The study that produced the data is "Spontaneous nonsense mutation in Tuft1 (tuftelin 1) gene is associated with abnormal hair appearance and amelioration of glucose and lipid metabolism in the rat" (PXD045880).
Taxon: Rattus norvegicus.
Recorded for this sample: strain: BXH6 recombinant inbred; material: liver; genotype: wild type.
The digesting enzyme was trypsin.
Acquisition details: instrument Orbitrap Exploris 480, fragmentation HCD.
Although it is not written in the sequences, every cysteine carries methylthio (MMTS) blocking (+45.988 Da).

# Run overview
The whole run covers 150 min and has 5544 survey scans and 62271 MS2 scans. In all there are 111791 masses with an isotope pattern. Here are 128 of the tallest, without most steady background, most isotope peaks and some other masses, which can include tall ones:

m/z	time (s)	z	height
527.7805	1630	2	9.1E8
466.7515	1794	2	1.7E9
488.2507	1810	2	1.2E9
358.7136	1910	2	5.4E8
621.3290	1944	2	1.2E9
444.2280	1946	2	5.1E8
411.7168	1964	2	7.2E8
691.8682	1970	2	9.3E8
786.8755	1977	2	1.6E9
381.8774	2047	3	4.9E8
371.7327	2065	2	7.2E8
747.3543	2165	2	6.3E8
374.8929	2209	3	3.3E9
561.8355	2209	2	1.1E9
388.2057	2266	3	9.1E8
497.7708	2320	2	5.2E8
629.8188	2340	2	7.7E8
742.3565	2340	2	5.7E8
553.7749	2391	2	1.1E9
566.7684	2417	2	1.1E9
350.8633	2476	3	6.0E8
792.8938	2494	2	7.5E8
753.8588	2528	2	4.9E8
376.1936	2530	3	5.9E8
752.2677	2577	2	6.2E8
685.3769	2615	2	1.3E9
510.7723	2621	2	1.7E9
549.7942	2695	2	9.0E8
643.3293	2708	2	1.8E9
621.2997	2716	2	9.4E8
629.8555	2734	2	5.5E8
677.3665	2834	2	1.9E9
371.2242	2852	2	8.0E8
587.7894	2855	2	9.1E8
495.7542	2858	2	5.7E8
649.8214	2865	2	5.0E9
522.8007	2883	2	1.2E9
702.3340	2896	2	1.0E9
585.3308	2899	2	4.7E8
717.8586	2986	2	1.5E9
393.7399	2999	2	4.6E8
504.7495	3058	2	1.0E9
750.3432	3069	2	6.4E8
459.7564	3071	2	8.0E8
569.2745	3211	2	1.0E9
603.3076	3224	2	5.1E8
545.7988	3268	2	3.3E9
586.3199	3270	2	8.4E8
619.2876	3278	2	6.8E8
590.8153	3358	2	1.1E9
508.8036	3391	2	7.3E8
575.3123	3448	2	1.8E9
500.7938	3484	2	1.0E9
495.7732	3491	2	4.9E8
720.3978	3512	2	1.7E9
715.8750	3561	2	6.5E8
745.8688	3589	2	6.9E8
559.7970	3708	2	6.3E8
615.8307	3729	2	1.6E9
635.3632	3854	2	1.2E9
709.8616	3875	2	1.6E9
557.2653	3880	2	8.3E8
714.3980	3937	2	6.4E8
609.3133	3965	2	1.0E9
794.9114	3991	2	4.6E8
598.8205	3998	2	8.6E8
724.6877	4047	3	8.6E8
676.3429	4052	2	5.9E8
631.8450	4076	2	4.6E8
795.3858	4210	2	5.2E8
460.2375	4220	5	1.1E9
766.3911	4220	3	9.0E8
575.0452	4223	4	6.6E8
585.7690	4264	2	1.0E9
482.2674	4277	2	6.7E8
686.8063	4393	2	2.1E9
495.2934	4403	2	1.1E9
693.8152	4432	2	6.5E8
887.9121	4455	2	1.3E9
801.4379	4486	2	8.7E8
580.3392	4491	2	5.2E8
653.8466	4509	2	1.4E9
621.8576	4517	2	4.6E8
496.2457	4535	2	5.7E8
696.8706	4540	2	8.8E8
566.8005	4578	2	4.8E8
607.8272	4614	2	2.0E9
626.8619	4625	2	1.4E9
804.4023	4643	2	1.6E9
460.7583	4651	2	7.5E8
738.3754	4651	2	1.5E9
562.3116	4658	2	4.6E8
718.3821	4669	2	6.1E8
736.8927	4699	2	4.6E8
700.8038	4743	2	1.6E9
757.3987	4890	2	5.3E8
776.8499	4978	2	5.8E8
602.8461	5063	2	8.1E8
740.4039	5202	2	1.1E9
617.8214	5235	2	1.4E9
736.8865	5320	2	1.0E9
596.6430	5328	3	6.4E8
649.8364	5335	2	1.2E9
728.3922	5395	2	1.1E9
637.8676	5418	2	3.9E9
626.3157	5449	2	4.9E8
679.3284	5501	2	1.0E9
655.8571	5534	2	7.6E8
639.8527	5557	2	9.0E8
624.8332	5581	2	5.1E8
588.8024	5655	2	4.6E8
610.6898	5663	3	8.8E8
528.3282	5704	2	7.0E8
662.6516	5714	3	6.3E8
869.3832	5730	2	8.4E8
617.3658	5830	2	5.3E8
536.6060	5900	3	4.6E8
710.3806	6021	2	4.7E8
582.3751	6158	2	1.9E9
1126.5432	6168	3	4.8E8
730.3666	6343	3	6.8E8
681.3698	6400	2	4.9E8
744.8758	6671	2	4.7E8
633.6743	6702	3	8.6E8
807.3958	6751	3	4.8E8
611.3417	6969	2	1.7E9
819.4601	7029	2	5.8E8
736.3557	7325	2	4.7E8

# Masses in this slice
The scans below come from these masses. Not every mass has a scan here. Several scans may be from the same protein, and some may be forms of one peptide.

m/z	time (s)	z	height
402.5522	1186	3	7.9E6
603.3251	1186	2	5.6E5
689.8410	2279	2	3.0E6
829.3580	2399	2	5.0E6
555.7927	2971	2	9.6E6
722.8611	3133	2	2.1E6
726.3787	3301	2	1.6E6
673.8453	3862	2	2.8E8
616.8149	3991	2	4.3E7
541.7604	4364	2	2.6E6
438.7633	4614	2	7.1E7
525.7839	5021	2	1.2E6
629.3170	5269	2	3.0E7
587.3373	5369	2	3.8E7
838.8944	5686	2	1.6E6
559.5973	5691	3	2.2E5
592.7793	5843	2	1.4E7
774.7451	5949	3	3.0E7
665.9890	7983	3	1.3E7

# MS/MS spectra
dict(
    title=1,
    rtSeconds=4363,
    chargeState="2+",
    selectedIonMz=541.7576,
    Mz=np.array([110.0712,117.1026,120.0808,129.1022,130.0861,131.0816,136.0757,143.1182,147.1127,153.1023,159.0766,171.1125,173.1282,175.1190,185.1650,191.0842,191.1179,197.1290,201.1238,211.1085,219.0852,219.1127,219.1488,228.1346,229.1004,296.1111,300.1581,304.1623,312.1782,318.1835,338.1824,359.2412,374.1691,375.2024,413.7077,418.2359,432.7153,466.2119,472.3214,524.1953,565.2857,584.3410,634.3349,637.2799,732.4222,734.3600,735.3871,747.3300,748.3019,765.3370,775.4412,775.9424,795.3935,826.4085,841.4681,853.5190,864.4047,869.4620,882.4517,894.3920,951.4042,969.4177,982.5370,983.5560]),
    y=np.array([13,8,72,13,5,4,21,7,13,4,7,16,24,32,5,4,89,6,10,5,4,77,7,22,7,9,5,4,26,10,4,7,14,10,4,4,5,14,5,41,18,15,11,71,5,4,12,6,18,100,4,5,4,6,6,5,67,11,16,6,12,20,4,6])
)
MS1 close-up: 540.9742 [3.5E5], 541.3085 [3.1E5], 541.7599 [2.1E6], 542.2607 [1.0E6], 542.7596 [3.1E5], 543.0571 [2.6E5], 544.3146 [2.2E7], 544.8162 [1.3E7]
Leading candidate: AFVQLCAER
Confidence: very likely, 90%
From: Glutamine-dependent NAD(+) synthetase (Nadsyn1, Q812E8)
Matched peaks: 120.0808 is imm F; 175.1190 is y1; 191.1179 is a2; 219.1127 is b2; 228.1346 is int VQ; 304.1623 is y2; 318.1835 is b3; 374.1691 is y6-H2O++; 375.2024 is y3; 524.1953 is y4; 637.2799 is y5; 747.3300 is y6-H2O; 748.3019 is y6-NH3; 765.3370 is y6; 864.4047 is y7

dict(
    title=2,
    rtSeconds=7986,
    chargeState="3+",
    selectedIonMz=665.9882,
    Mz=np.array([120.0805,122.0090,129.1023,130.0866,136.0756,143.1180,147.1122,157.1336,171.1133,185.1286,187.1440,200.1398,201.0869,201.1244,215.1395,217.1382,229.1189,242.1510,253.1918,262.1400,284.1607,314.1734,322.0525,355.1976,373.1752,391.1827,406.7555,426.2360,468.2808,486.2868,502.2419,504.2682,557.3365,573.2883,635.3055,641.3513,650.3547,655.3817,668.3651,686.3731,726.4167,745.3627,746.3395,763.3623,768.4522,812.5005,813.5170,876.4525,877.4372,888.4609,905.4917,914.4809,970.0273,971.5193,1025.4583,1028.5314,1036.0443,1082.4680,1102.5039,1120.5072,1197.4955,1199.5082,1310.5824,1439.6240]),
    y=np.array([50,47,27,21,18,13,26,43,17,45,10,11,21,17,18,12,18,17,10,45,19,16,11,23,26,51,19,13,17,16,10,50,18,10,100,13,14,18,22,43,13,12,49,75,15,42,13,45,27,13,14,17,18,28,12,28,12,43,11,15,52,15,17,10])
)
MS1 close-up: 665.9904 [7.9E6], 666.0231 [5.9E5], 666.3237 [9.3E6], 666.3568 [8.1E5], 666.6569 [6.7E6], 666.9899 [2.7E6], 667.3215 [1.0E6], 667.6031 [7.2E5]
Leading candidate: LASTLAELDGCLQMLEDK
Confidence: near certain, 99%
From: glutathione transferase (Gstt3, A0A8I6GKZ0)
Matched peaks: 129.1023 is y1-H2O; 130.0866 is y1-NH3; 147.1122 is y1; 157.1336 is a2; 185.1286 is b2; 187.1440 is int TL-CO; 201.0869 is int AE; 201.1244 is int LD-CO; 215.1395 is int TL; 229.1189 is int LD; 242.1510 is int LQ; 262.1400 is y2; 314.1734 is int LAE; 322.0525 is int DGC; 355.1976 is b4-H2O; 373.1752 is y3-H2O; 391.1827 is y3; 468.2808 is b5-H2O; 486.2868 is b5; 504.2682 is y4; 557.3365 is b6; 635.3055 is y5; 668.3651 is b7-H2O; 686.3731 is b7; 745.3627 is y6-H2O; 746.3395 is y6-NH3; 763.3623 is y6; 876.4525 is y7; 914.4809 is b9; 971.5193 is b10; 1025.4583 is y8; 1082.4680 is y9; 1102.5039 is b11-H2O; 1120.5072 is b11; 1197.4955 is y10; 1310.5824 is y11; 1439.6240 is y12

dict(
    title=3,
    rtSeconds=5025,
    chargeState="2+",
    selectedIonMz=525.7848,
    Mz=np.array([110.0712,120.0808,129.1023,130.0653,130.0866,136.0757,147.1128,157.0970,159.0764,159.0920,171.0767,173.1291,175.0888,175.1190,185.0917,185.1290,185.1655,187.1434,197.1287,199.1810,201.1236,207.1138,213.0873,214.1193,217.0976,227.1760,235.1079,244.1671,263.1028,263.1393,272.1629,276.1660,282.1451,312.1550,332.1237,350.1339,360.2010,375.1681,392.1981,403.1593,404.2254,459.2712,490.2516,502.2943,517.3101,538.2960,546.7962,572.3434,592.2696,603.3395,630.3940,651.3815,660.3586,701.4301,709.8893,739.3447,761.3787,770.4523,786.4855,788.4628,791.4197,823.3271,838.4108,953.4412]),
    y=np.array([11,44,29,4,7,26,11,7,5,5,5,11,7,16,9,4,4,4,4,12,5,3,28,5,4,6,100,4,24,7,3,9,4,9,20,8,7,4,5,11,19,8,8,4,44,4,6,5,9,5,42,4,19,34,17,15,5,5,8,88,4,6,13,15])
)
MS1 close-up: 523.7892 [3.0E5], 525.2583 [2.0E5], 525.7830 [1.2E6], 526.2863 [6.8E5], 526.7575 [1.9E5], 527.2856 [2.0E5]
Leading candidate: DFSALLQTR
Confidence: near certain, 99%
From: KH and NYN domain containing (Khnyn, A0ABK0LZS8)
Matched peaks: 120.0808 is imm F; 159.0764 is int SA; 175.1190 is y1; 185.1290 is int AL; 199.1810 is int LL-CO; 227.1760 is int LL; 235.1079 is a2; 263.1028 is b2; 272.1629 is int SAL; 276.1660 is y2; 332.1237 is b3-H2O; 350.1339 is b3; 403.1593 is b4-H2O; 404.2254 is y3; 517.3101 is y4; 630.3940 is y5; 701.4301 is y6; 770.4523 is y7-H2O; 788.4628 is y7

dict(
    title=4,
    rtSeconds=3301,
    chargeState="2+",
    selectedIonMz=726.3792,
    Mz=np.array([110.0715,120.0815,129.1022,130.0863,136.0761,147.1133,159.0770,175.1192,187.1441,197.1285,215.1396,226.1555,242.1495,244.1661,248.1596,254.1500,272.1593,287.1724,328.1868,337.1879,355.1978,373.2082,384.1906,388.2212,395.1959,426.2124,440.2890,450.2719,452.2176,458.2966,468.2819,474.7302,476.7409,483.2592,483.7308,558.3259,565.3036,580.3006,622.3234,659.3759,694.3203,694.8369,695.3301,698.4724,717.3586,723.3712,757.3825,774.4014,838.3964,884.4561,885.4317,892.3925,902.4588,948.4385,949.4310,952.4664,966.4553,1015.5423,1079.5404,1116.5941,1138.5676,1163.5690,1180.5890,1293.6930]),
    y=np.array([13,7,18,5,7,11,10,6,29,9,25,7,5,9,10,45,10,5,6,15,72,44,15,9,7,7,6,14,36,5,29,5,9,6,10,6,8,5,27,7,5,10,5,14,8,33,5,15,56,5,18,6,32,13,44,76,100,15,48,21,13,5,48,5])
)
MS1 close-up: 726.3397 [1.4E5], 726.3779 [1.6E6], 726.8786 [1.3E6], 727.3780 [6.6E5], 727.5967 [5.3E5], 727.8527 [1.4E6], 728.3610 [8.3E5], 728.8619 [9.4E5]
Leading candidate: GTITIQDTGIGM(+15.99)TK
Confidence: near certain, 99%
From: Heat shock protein 75 kDa, mitochondrial (Trap1, Q5XHZ0)
Matched peaks: 129.1022 is y1-H2O; 130.0863 is y1-NH3; 147.1133 is y1; 159.0770 is b2; 187.1441 is int TI-CO; 197.1285 is int TI-H2O; 215.1396 is int TI; 242.1495 is int IQ; 244.1661 is a3; 248.1596 is y2; 254.1500 is b3-H2O; 272.1593 is b3; 355.1978 is b4-H2O; 373.2082 is b4; 388.2212 is y4-CH4SO; 395.1959 is y3; 452.2176 is y4; 468.2819 is b5-H2O; 474.7302 is y9-H2O++; 483.7308 is y9++; 558.3259 is y6-CH4SO; 565.3036 is y5; 622.3234 is y6; 659.3759 is y7-CH4SO; 723.3712 is y7; 774.4014 is y8-CH4SO; 838.3964 is y8; 902.4588 is y9-CH4SO; 948.4385 is y9-H2O; 949.4310 is y9-NH3; 966.4553 is y9; 1015.5423 is y10-CH4SO; 1079.5404 is y10; 1116.5941 is y11-CH4SO; 1163.5690 is y11-NH3; 1180.5890 is y11

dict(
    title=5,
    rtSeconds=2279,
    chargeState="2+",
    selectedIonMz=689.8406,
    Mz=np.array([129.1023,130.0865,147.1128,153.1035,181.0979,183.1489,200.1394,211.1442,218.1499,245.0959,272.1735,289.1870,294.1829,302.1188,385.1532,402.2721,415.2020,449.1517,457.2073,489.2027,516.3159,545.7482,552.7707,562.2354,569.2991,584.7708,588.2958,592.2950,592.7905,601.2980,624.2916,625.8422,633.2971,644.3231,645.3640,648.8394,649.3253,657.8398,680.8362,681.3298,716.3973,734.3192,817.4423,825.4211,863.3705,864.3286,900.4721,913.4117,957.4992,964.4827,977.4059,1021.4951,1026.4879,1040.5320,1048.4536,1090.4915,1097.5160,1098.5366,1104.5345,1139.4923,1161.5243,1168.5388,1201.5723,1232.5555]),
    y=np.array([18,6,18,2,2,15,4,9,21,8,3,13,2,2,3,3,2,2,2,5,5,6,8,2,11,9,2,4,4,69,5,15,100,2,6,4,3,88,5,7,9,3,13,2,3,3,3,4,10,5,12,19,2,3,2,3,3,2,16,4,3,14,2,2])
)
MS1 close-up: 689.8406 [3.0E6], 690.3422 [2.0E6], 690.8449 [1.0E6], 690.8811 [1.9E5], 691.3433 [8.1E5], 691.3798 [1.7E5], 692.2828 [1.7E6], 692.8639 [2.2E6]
Leading candidate: LPM(+15.99)GM(+15.99)TAENLAAK
Confidence: near certain, 99%
From: 3-ketoacyl-CoA thiolase, mitochondrial (Acaa2, P13437)
Matched peaks: 129.1023 is y1-H2O; 130.0865 is y1-NH3; 147.1128 is y1; 183.1489 is a2; 200.1394 is y2-H2O; 211.1442 is b2; 218.1499 is y2; 245.0959 is int PM(+15.99); 289.1870 is y3; 294.1829 is b3-CH4SO; 302.1188 is int PM(+15.99)G; 402.2721 is y4; 415.2020 is b4; 449.1517 is int PM(+15.99)GM(+15.99); 516.3159 is y5; 552.7707 is y11-CH4SO++; 562.2354 is b5; 584.7708 is y11++; 601.2980 is y12-CH4SO++; 624.2916 is y12-H2O++; 633.2971 is y12++; 645.3640 is y6; 657.8398 is precursor-CH4SO++; 680.8362 is precursor-H2O++; 681.3298 is precursor-NH3++; 716.3973 is y7; 734.3192 is b7; 817.4423 is y8; 863.3705 is b8; 913.4117 is b9-CH4SO; 957.4992 is y10-CH4SO; 964.4827 is y9; 977.4059 is b9; 1021.4951 is y10; 1026.4879 is b10-CH4SO; 1090.4915 is b10; 1104.5345 is y11-CH4SO; 1161.5243 is b11; 1168.5388 is y11; 1232.5555 is b12

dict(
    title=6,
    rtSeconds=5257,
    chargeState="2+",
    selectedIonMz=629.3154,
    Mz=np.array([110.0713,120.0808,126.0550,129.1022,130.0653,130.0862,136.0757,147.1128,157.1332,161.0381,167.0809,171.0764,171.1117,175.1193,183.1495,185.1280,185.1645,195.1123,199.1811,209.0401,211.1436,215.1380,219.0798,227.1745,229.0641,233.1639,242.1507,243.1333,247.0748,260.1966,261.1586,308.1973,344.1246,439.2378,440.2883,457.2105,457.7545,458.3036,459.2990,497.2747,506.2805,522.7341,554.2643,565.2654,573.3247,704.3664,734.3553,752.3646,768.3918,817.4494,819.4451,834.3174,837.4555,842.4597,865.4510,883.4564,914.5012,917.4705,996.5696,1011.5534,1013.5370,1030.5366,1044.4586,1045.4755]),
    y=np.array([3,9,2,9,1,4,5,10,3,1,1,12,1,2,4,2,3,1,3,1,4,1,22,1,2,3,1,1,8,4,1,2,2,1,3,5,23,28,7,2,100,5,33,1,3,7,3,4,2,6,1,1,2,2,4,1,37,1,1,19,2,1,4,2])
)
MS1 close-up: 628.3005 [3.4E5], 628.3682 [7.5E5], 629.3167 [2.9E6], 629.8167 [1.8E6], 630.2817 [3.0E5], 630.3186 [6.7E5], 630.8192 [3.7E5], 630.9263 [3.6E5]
Leading candidate: DMPPLMDPTLK
Confidence: near certain, 99%
From: glutathione transferase (Gstt3, A0A8I6GKZ0)
Matched peaks: 129.1022 is y1-H2O; 130.0862 is y1-NH3; 147.1128 is y1; 183.1495 is int PL-CO; 195.1123 is int PP; 211.1436 is int PL; 215.1380 is int TL; 219.0798 is a2; 229.0641 is b2-H2O; 247.0748 is b2; 260.1966 is y2; 308.1973 is int PPL; 344.1246 is b3; 439.2378 is int MPPL; 440.2883 is y4-H2O; 457.2105 is int PLMD; 457.7545 is y8++; 497.2747 is y9-H2O++; 506.2805 is y9++; 554.2643 is b5; 573.3247 is y5; 704.3664 is y6; 817.4494 is y7; 914.5012 is y8; 1011.5534 is y9

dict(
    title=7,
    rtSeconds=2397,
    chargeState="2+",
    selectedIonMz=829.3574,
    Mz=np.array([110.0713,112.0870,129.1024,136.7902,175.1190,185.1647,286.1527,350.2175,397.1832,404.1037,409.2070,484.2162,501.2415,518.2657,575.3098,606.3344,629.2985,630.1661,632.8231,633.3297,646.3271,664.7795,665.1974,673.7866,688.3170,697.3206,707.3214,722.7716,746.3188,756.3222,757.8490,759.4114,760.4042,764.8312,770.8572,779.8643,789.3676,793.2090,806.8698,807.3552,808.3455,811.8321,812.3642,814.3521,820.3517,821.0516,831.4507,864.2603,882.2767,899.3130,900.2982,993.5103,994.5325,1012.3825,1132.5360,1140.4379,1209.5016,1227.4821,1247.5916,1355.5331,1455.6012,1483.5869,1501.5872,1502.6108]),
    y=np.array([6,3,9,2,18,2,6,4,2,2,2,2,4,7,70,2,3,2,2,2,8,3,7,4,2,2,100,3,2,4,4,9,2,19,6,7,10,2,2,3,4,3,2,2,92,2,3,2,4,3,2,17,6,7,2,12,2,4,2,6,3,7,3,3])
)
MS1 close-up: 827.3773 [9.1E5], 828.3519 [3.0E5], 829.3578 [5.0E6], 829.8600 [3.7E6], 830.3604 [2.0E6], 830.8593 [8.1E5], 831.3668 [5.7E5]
Leading candidate: EDCDRYALQSQQR
Confidence: near certain, 99%
From: 3-ketoacyl-CoA thiolase, mitochondrial (Acaa2, P13437)
Matched peaks: 112.0870 is imm R-NH3; 175.1190 is y1; 286.1527 is y2-NH3; 501.2415 is y4-NH3; 518.2657 is y4; 575.3098 is y9++; 629.2985 is y5-NH3; 632.8231 is y10++; 633.3297 is y10++ isotope; 646.3271 is y5; 665.1974 is b5; 707.3214 is y11++; 756.3222 is y12-NH3++; 759.4114 is y6; 764.8312 is y12++; 820.3517 is precursor-H2O++; 882.2767 is b7-NH3; 899.3130 is b7; 993.5103 is y8; 1012.3825 is b8; 1140.4379 is b9; 1227.4821 is b10; 1355.5331 is b11; 1455.6012 is a12; 1483.5869 is b12

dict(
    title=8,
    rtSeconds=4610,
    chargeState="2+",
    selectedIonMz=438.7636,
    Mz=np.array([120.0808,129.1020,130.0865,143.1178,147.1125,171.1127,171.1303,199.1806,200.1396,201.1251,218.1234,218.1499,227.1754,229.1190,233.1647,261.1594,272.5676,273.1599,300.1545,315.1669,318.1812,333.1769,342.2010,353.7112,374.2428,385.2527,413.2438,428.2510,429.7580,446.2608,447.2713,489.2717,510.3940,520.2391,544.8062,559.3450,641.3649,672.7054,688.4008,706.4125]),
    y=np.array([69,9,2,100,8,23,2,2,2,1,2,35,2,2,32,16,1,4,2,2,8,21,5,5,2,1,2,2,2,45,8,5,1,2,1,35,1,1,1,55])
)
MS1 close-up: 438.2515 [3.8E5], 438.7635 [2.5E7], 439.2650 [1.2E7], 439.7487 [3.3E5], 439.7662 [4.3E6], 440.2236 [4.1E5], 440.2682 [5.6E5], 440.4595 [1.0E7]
Leading candidate: GLFIIDAK
Confidence: very likely, 95%
From: Peroxiredoxin-2 (Prdx2, P35704)
Matched peaks: 120.0808 is imm F; 129.1020 is y1-H2O; 130.0865 is y1-NH3; 143.1178 is a2; 147.1125 is y1; 171.1127 is b2; 199.1806 is int II-CO; 200.1396 is y2-H2O; 201.1251 is y2-NH3; 218.1499 is y2; 227.1754 is int II; 229.1190 is int ID; 233.1647 is int LF-CO; 261.1594 is int LF; 300.1545 is int IDA; 315.1669 is y3-H2O; 318.1812 is b3; 333.1769 is y3; 342.2010 is int IID; 353.7112 is y6++; 374.2428 is int LFI; 428.2510 is y4-H2O; 429.7580 is precursor-H2O++; 446.2608 is y4; 489.2717 is int FIID; 559.3450 is y5; 641.3649 is b6-H2O; 688.4008 is y6-H2O; 706.4125 is y6

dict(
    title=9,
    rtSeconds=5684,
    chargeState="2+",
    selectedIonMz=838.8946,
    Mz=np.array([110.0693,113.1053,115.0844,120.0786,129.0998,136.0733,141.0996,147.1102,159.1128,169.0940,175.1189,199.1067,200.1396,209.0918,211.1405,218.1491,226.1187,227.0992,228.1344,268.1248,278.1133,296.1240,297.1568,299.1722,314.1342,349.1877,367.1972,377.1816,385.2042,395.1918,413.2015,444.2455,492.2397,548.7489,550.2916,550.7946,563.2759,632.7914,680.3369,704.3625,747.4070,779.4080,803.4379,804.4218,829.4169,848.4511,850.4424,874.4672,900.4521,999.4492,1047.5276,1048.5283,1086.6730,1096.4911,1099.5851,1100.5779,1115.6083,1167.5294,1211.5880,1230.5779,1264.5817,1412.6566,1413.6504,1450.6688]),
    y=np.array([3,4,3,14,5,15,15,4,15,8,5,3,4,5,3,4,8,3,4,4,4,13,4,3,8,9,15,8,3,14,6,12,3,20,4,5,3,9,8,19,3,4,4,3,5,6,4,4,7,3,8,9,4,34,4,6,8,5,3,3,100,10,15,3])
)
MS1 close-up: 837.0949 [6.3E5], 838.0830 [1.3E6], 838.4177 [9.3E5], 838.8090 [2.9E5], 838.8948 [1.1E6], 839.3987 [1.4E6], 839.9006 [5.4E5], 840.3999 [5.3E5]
Leading candidate: EPSVPAPCAVSAAFER
Confidence: near certain, 99%
From: La ribonucleoprotein 4B (Larp4b, A0A8I6AUI4)
Matched peaks: 120.0786 is imm F; 175.1189 is y1; 199.1067 is a2; 209.0918 is b2-H2O; 296.1240 is b3-H2O; 314.1342 is b3; 377.1816 is int SAAF; 395.1918 is b4-H2O; 413.2015 is b4; 492.2397 is b5-H2O; 548.7489 is y10++; 632.7914 is y12++; 680.3369 is y6; 779.4080 is y7; 850.4424 is y8; 1096.4911 is y10; 1167.5294 is y11; 1264.5817 is y12; 1450.6688 is y14

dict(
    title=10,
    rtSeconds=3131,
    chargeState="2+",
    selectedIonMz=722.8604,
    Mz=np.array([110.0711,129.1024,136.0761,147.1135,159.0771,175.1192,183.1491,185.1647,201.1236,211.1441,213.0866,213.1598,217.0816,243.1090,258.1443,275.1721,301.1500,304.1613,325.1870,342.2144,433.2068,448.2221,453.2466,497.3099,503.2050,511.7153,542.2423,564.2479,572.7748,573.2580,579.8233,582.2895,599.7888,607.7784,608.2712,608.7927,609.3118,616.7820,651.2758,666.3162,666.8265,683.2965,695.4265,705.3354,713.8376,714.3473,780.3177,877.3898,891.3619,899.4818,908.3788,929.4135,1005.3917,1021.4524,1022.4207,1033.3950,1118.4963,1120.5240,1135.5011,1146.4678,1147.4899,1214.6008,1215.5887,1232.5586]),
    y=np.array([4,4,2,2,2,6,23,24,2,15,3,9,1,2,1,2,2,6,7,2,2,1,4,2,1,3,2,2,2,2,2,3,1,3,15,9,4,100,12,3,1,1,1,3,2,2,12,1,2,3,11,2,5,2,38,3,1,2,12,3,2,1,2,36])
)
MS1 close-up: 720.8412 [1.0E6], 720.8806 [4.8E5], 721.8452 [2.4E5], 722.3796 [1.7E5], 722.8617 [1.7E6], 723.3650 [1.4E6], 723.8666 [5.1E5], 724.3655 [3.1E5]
Leading candidate: LVPLNQESMEER
Confidence: near certain, 99%
From: Nuclear pore complex protein Nup93 (Nup93, Q66HC5)
Matched peaks: 175.1192 is y1; 183.1491 is int PL-CO; 185.1647 is a2; 211.1441 is int PL; 213.1598 is b2; 217.0816 is int ES; 243.1090 is int NQ; 304.1613 is y2; 325.1870 is int PLN; 433.2068 is y3; 453.2466 is int PLNQ; 503.2050 is y8-NH3++; 511.7153 is y8++; 564.2479 is y4; 582.2895 is int PLNQE; 607.7784 is y10-H2O++; 608.2712 is y10-NH3++; 616.7820 is y10++; 651.2758 is y5; 666.3162 is y11++; 714.3473 is precursor-NH3++; 780.3177 is y6; 908.3788 is y7; 1005.3917 is y8-NH3; 1022.4207 is y8; 1135.5011 is y9; 1232.5586 is y10

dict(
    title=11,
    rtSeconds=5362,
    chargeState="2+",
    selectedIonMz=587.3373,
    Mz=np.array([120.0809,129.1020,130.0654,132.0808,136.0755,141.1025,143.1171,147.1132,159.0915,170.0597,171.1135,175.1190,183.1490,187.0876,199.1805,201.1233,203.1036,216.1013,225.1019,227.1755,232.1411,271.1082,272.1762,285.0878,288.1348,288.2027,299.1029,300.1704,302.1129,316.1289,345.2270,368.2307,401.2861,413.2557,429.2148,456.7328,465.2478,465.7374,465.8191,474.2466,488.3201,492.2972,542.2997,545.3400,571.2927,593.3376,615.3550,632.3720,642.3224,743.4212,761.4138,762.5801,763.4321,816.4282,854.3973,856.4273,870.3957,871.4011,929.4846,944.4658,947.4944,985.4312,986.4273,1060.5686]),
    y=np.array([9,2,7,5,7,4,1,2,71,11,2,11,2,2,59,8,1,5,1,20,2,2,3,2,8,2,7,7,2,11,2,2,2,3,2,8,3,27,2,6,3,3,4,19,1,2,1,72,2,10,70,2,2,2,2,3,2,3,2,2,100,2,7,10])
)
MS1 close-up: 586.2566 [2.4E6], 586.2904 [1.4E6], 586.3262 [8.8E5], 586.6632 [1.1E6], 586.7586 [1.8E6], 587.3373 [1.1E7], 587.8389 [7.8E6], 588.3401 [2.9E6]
Leading candidate: LLWESGSLLR
Confidence: near certain, 99%
From: Complement C3 (C3, P01026)
Matched peaks: 159.0915 is imm W; 175.1190 is y1; 199.1805 is a2; 201.1233 is int SL; 227.1755 is b2; 272.1762 is int LW-CO; 288.1348 is int WE-CO; 288.2027 is y2; 300.1704 is int LW; 316.1289 is int WE; 401.2861 is y3; 413.2557 is b3; 429.2148 is int LWE; 465.2478 is y8-H2O++; 465.7374 is y8-NH3++; 474.2466 is y8++; 488.3201 is y4; 542.2997 is b4; 545.3400 is y5; 632.3720 is y6; 761.4138 is y7; 929.4846 is y8-H2O; 947.4944 is y8; 1060.5686 is y9

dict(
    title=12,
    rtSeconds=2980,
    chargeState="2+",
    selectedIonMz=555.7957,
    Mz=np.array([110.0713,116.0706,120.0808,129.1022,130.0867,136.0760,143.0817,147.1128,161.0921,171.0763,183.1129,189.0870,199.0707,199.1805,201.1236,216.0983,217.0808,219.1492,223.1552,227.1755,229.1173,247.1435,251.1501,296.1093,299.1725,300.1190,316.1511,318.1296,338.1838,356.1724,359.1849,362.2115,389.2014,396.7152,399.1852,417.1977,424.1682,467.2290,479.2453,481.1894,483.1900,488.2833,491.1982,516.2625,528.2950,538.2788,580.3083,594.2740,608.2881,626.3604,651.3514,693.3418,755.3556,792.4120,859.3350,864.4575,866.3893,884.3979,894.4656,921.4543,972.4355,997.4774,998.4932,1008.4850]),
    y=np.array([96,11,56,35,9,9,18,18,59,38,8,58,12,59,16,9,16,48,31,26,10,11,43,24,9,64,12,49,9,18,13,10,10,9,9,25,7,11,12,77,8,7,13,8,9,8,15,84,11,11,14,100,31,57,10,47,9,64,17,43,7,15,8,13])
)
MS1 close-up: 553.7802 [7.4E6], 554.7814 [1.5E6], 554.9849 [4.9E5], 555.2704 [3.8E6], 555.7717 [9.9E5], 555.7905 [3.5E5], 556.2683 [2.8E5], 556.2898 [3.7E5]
Leading candidate: LLEFESSSAK
Confidence: very likely, 90%
From: Peroxisomal 2,4-dienoyl-CoA reductase [(3E)-enoyl-CoA-producing] (Decr2, Q9Z2M4)
Matched peaks: 120.0808 is imm F; 129.1022 is y1-H2O; 130.0867 is y1-NH3; 147.1128 is y1; 199.1805 is a2; 201.1236 is y2-NH3; 227.1755 is b2; 479.2453 is y5; 608.2881 is y6; 755.3556 is y7; 866.3893 is y8-H2O; 884.3979 is y8; 997.4774 is y9

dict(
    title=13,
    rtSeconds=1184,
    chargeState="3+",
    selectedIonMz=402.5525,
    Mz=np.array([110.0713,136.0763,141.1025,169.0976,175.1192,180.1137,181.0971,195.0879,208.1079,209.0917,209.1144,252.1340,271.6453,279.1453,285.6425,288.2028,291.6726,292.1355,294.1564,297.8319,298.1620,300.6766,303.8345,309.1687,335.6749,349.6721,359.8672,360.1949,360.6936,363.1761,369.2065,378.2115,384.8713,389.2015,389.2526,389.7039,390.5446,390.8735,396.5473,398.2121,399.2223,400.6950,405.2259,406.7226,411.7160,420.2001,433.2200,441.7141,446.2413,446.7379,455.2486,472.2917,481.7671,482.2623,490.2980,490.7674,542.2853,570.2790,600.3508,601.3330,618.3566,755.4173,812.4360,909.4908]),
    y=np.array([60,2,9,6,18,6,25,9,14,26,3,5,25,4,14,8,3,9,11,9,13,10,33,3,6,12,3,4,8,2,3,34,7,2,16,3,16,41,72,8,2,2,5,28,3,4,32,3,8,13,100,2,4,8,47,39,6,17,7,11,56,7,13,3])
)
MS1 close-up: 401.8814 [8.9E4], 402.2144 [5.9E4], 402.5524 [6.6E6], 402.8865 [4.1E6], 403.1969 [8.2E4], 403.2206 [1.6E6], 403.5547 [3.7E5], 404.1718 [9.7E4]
Leading candidate: QPAPGHQTTLR
Confidence: near certain, 99%
From: Complement C3 (C3, P01026)
Matched peaks: 110.0713 is imm H; 141.1025 is int PA-CO; 169.0976 is int PA; 175.1192 is y1; 195.0879 is int GH; 208.1079 is b2-H2O; 209.0917 is b2-NH3; 279.1453 is b3-H2O; 285.6425 is b6-H2O++; 288.2028 is y2; 300.6766 is y5-H2O++; 303.8345 is y8+++; 349.6721 is b7-H2O++; 359.8672 is y10+++; 363.1761 is int APGH; 369.2065 is y6-H2O++; 378.2115 is y6++; 389.2526 is y3; 396.5473 is precursor-H2O+++; 398.2121 is y7-NH3++; 406.7226 is y7++; 420.2001 is int PGHQ; 433.2200 is b5-H2O; 446.2413 is y8-H2O++; 446.7379 is y8-NH3++; 455.2486 is y8++; 472.2917 is y4-H2O; 481.7671 is y9-H2O++; 490.2980 is y4; 490.7674 is y9++; 570.2790 is b6-H2O; 600.3508 is y5-H2O; 601.3330 is y5-NH3; 618.3566 is y5; 755.4173 is y6; 812.4360 is y7; 909.4908 is y8

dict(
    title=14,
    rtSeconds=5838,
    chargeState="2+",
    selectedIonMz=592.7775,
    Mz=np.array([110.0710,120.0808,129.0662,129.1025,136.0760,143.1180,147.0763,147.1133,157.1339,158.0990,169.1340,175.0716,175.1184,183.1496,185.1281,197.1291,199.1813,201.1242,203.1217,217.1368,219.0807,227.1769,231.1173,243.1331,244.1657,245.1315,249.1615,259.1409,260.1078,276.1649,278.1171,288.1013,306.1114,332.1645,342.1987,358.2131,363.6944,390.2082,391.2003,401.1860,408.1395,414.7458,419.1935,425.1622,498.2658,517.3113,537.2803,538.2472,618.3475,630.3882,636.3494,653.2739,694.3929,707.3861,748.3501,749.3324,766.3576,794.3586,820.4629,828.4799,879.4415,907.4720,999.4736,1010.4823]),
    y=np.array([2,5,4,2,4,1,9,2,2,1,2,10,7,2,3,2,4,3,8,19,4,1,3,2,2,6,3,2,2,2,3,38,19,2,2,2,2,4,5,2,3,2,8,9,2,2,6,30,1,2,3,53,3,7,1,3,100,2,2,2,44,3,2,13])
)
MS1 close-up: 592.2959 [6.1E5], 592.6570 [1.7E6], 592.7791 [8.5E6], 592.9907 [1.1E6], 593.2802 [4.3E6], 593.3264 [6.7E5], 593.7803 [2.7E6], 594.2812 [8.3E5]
Leading candidate: SSMILDICTR
Confidence: near certain, 99%
From: Complement C3 (C3, P01026)
Matched peaks: 147.0763 is a2; 175.0716 is b2; 175.1184 is y1; 199.1813 is int IL-CO; 217.1368 is int MI-CO; 219.0807 is int SM; 227.1769 is int IL; 245.1315 is int MI; 259.1409 is y2-NH3; 276.1649 is y2; 278.1171 is a3; 288.1013 is b3-H2O; 306.1114 is b3; 332.1645 is int SMI; 358.2131 is int MIL; 391.2003 is a4; 401.1860 is b4-H2O; 408.1395 is y3-NH3; 419.1935 is b4; 425.1622 is y3; 538.2472 is y4; 653.2739 is y5; 748.3501 is y6-H2O; 749.3324 is y6-NH3; 766.3576 is y6; 879.4415 is y7; 1010.4823 is y8

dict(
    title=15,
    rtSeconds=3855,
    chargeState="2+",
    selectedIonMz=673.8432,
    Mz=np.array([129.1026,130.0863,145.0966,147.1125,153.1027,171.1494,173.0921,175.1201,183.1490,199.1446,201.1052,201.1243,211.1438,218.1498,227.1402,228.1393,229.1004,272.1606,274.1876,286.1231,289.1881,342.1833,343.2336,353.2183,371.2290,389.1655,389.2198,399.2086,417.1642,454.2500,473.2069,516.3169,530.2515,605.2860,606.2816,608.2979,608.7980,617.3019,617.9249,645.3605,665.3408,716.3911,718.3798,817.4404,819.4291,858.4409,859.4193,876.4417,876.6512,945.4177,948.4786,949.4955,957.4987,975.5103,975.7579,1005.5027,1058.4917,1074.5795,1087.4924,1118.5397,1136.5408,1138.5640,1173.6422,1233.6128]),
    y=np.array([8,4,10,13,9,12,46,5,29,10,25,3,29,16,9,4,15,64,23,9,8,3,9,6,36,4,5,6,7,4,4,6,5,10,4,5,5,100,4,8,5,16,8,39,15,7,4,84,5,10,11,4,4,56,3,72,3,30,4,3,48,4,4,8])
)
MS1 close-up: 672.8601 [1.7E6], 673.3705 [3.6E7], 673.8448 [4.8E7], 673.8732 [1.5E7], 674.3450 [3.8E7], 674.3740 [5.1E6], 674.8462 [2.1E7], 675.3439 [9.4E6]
Relative to scan 5, the neutral mass is about 31.99 Da lighter. Shared peaks include scan 5's b2, y1, y2, y3, y5, y6, y7 and y8. Shifted by that mass, divided by the ion's charge: scan 5's b5 to 530.2515, b9 to 945.4177, b10 to 1058.4917, y11 to 1136.5408, y12++ to 617.3019.
Leading candidate: LPMGMTAENLAAK
Confidence: near certain, 99%
From: 3-ketoacyl-CoA thiolase, mitochondrial (Acaa2, P13437)
Matched peaks: 129.1026 is y1-H2O; 130.0863 is y1-NH3; 145.0966 is int TA-CO; 147.1125 is y1; 173.0921 is int TA; 183.1490 is a2; 201.1052 is int PM-CO; 201.1243 is y2-NH3; 211.1438 is b2; 218.1498 is y2; 229.1004 is int PM; 272.1606 is y3-NH3; 286.1231 is int PMG; 289.1881 is y3; 342.1833 is b3; 399.2086 is b4; 417.1642 is int PMGM; 516.3169 is y5; 530.2515 is b5; 608.2979 is y12-H2O++; 608.7980 is y12-NH3++; 617.3019 is y12++; 645.3605 is y6; 665.3408 is precursor-NH3++; 716.3911 is y7; 817.4404 is y8; 945.4177 is b9; 948.4786 is y9; 1005.5027 is y10; 1058.4917 is b10; 1118.5397 is y11-H2O; 1136.5408 is y11; 1233.6128 is y12

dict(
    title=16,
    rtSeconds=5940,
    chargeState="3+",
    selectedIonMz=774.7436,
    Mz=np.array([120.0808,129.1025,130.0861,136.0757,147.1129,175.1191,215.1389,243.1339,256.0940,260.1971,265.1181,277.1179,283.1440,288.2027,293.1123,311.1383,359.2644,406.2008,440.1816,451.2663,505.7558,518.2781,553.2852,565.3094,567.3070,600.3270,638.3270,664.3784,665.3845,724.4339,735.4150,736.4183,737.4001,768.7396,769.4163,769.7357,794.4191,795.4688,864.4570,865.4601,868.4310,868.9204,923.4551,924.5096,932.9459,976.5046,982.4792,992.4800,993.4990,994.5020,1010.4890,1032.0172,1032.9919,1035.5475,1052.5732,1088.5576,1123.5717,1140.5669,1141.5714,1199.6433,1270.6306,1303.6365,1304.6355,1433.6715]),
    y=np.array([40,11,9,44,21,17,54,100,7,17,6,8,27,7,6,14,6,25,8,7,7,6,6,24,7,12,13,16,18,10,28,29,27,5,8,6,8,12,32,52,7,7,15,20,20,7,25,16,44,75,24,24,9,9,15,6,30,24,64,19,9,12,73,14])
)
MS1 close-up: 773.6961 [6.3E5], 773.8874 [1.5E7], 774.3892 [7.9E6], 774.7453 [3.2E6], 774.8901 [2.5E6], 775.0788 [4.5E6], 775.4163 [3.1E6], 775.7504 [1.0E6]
Leading candidate: (-17.03)-QRVEAAVGESLFQEAHEVVLK
Confidence: near certain, 99%
From: glutathione transferase (Gstt3, A0A8I6GKZ0)
Matched peaks: 120.0808 is imm F; 129.1025 is y1-H2O; 130.0861 is y1-NH3; 147.1129 is y1; 260.1971 is y2; 359.2644 is y3; 505.7558 is b10++; 518.2781 is y9-NH3++; 553.2852 is b11-H2O++; 600.3270 is y10++; 638.3270 is b6; 724.4339 is y6; 737.4001 is b7; 768.7396 is precursor-H2O+++; 794.4191 is b8; 795.4688 is y7; 868.4310 is b16++; 923.4551 is b9; 924.5096 is y8; 932.9459 is b17++; 982.4792 is b18++; 992.4800 is b10-H2O; 1010.4890 is b10; 1032.0172 is b19++; 1035.5475 is y9-NH3; 1052.5732 is y9; 1088.5576 is b20++; 1123.5717 is b11; 1199.6433 is y10; 1270.6306 is b12
Probable co-eluting peptide: IEYFEEAVNYLR, charge 2, m/z 773.39; its peaks: 175.1191 is y1; 243.1339 is b2; 288.2027 is y2; 406.2008 is b3; 451.2663 is y3; 565.3094 is y4; 664.3784 is y5; 735.4150 is y6; 864.4570 is y7; 993.4990 is y8; 1140.5669 is y9; 1303.6365 is y10

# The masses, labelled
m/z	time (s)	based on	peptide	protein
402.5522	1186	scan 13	QPAPGHQTTLR	C3
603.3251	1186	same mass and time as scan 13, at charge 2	QPAPGHQTTLR	C3
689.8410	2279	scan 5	LPM(+15.99)GM(+15.99)TAENLAAK	Acaa2
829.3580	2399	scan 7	EDCDRYALQSQQR	Acaa2
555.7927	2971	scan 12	LLEFESSSAK	Decr2
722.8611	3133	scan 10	LVPLNQESMEER	Nup93
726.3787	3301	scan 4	GTITIQDTGIGM(+15.99)TK	Trap1
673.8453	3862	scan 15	LPMGMTAENLAAK	Acaa2
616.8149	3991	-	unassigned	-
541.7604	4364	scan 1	AFVQLCAER	Nadsyn1
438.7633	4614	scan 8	GLFIIDAK	Prdx2
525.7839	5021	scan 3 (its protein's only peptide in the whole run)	DFSALLQTR	Khnyn (rests on one peptide)
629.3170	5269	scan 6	DMPPLMDPTLK	Gstt3
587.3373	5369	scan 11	LLWESGSLLR	C3
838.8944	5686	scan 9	EPSVPAPCAVSAAFER	Larp4b
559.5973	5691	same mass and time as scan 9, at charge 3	EPSVPAPCAVSAAFER	Larp4b
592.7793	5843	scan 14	SSMILDICTR	C3
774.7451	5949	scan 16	(-17.03)-QRVEAAVGESLFQEAHEVVLK	Gstt3
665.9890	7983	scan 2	LASTLAELDGCLQMLEDK	Gstt3

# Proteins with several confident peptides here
- Scans 2, 6 and 16: 3 peptides of glutathione transferase (Gstt3, A0A8I6GKZ0). These scans cover residues 190-207, 253-273 and 276-286 of its 298 residues.
- Scans 5, 7 and 15: 2 peptides of 3-ketoacyl-CoA thiolase, mitochondrial (Acaa2, P13437). These scans cover residues 159-171 and 177-189 of its 397 residues.
- Scans 11, 13 and 14: 3 peptides of Complement C3 (C3, P01026). These scans cover residues 573-583, 1311-1320 and 1382-1391 of its 1663 residues.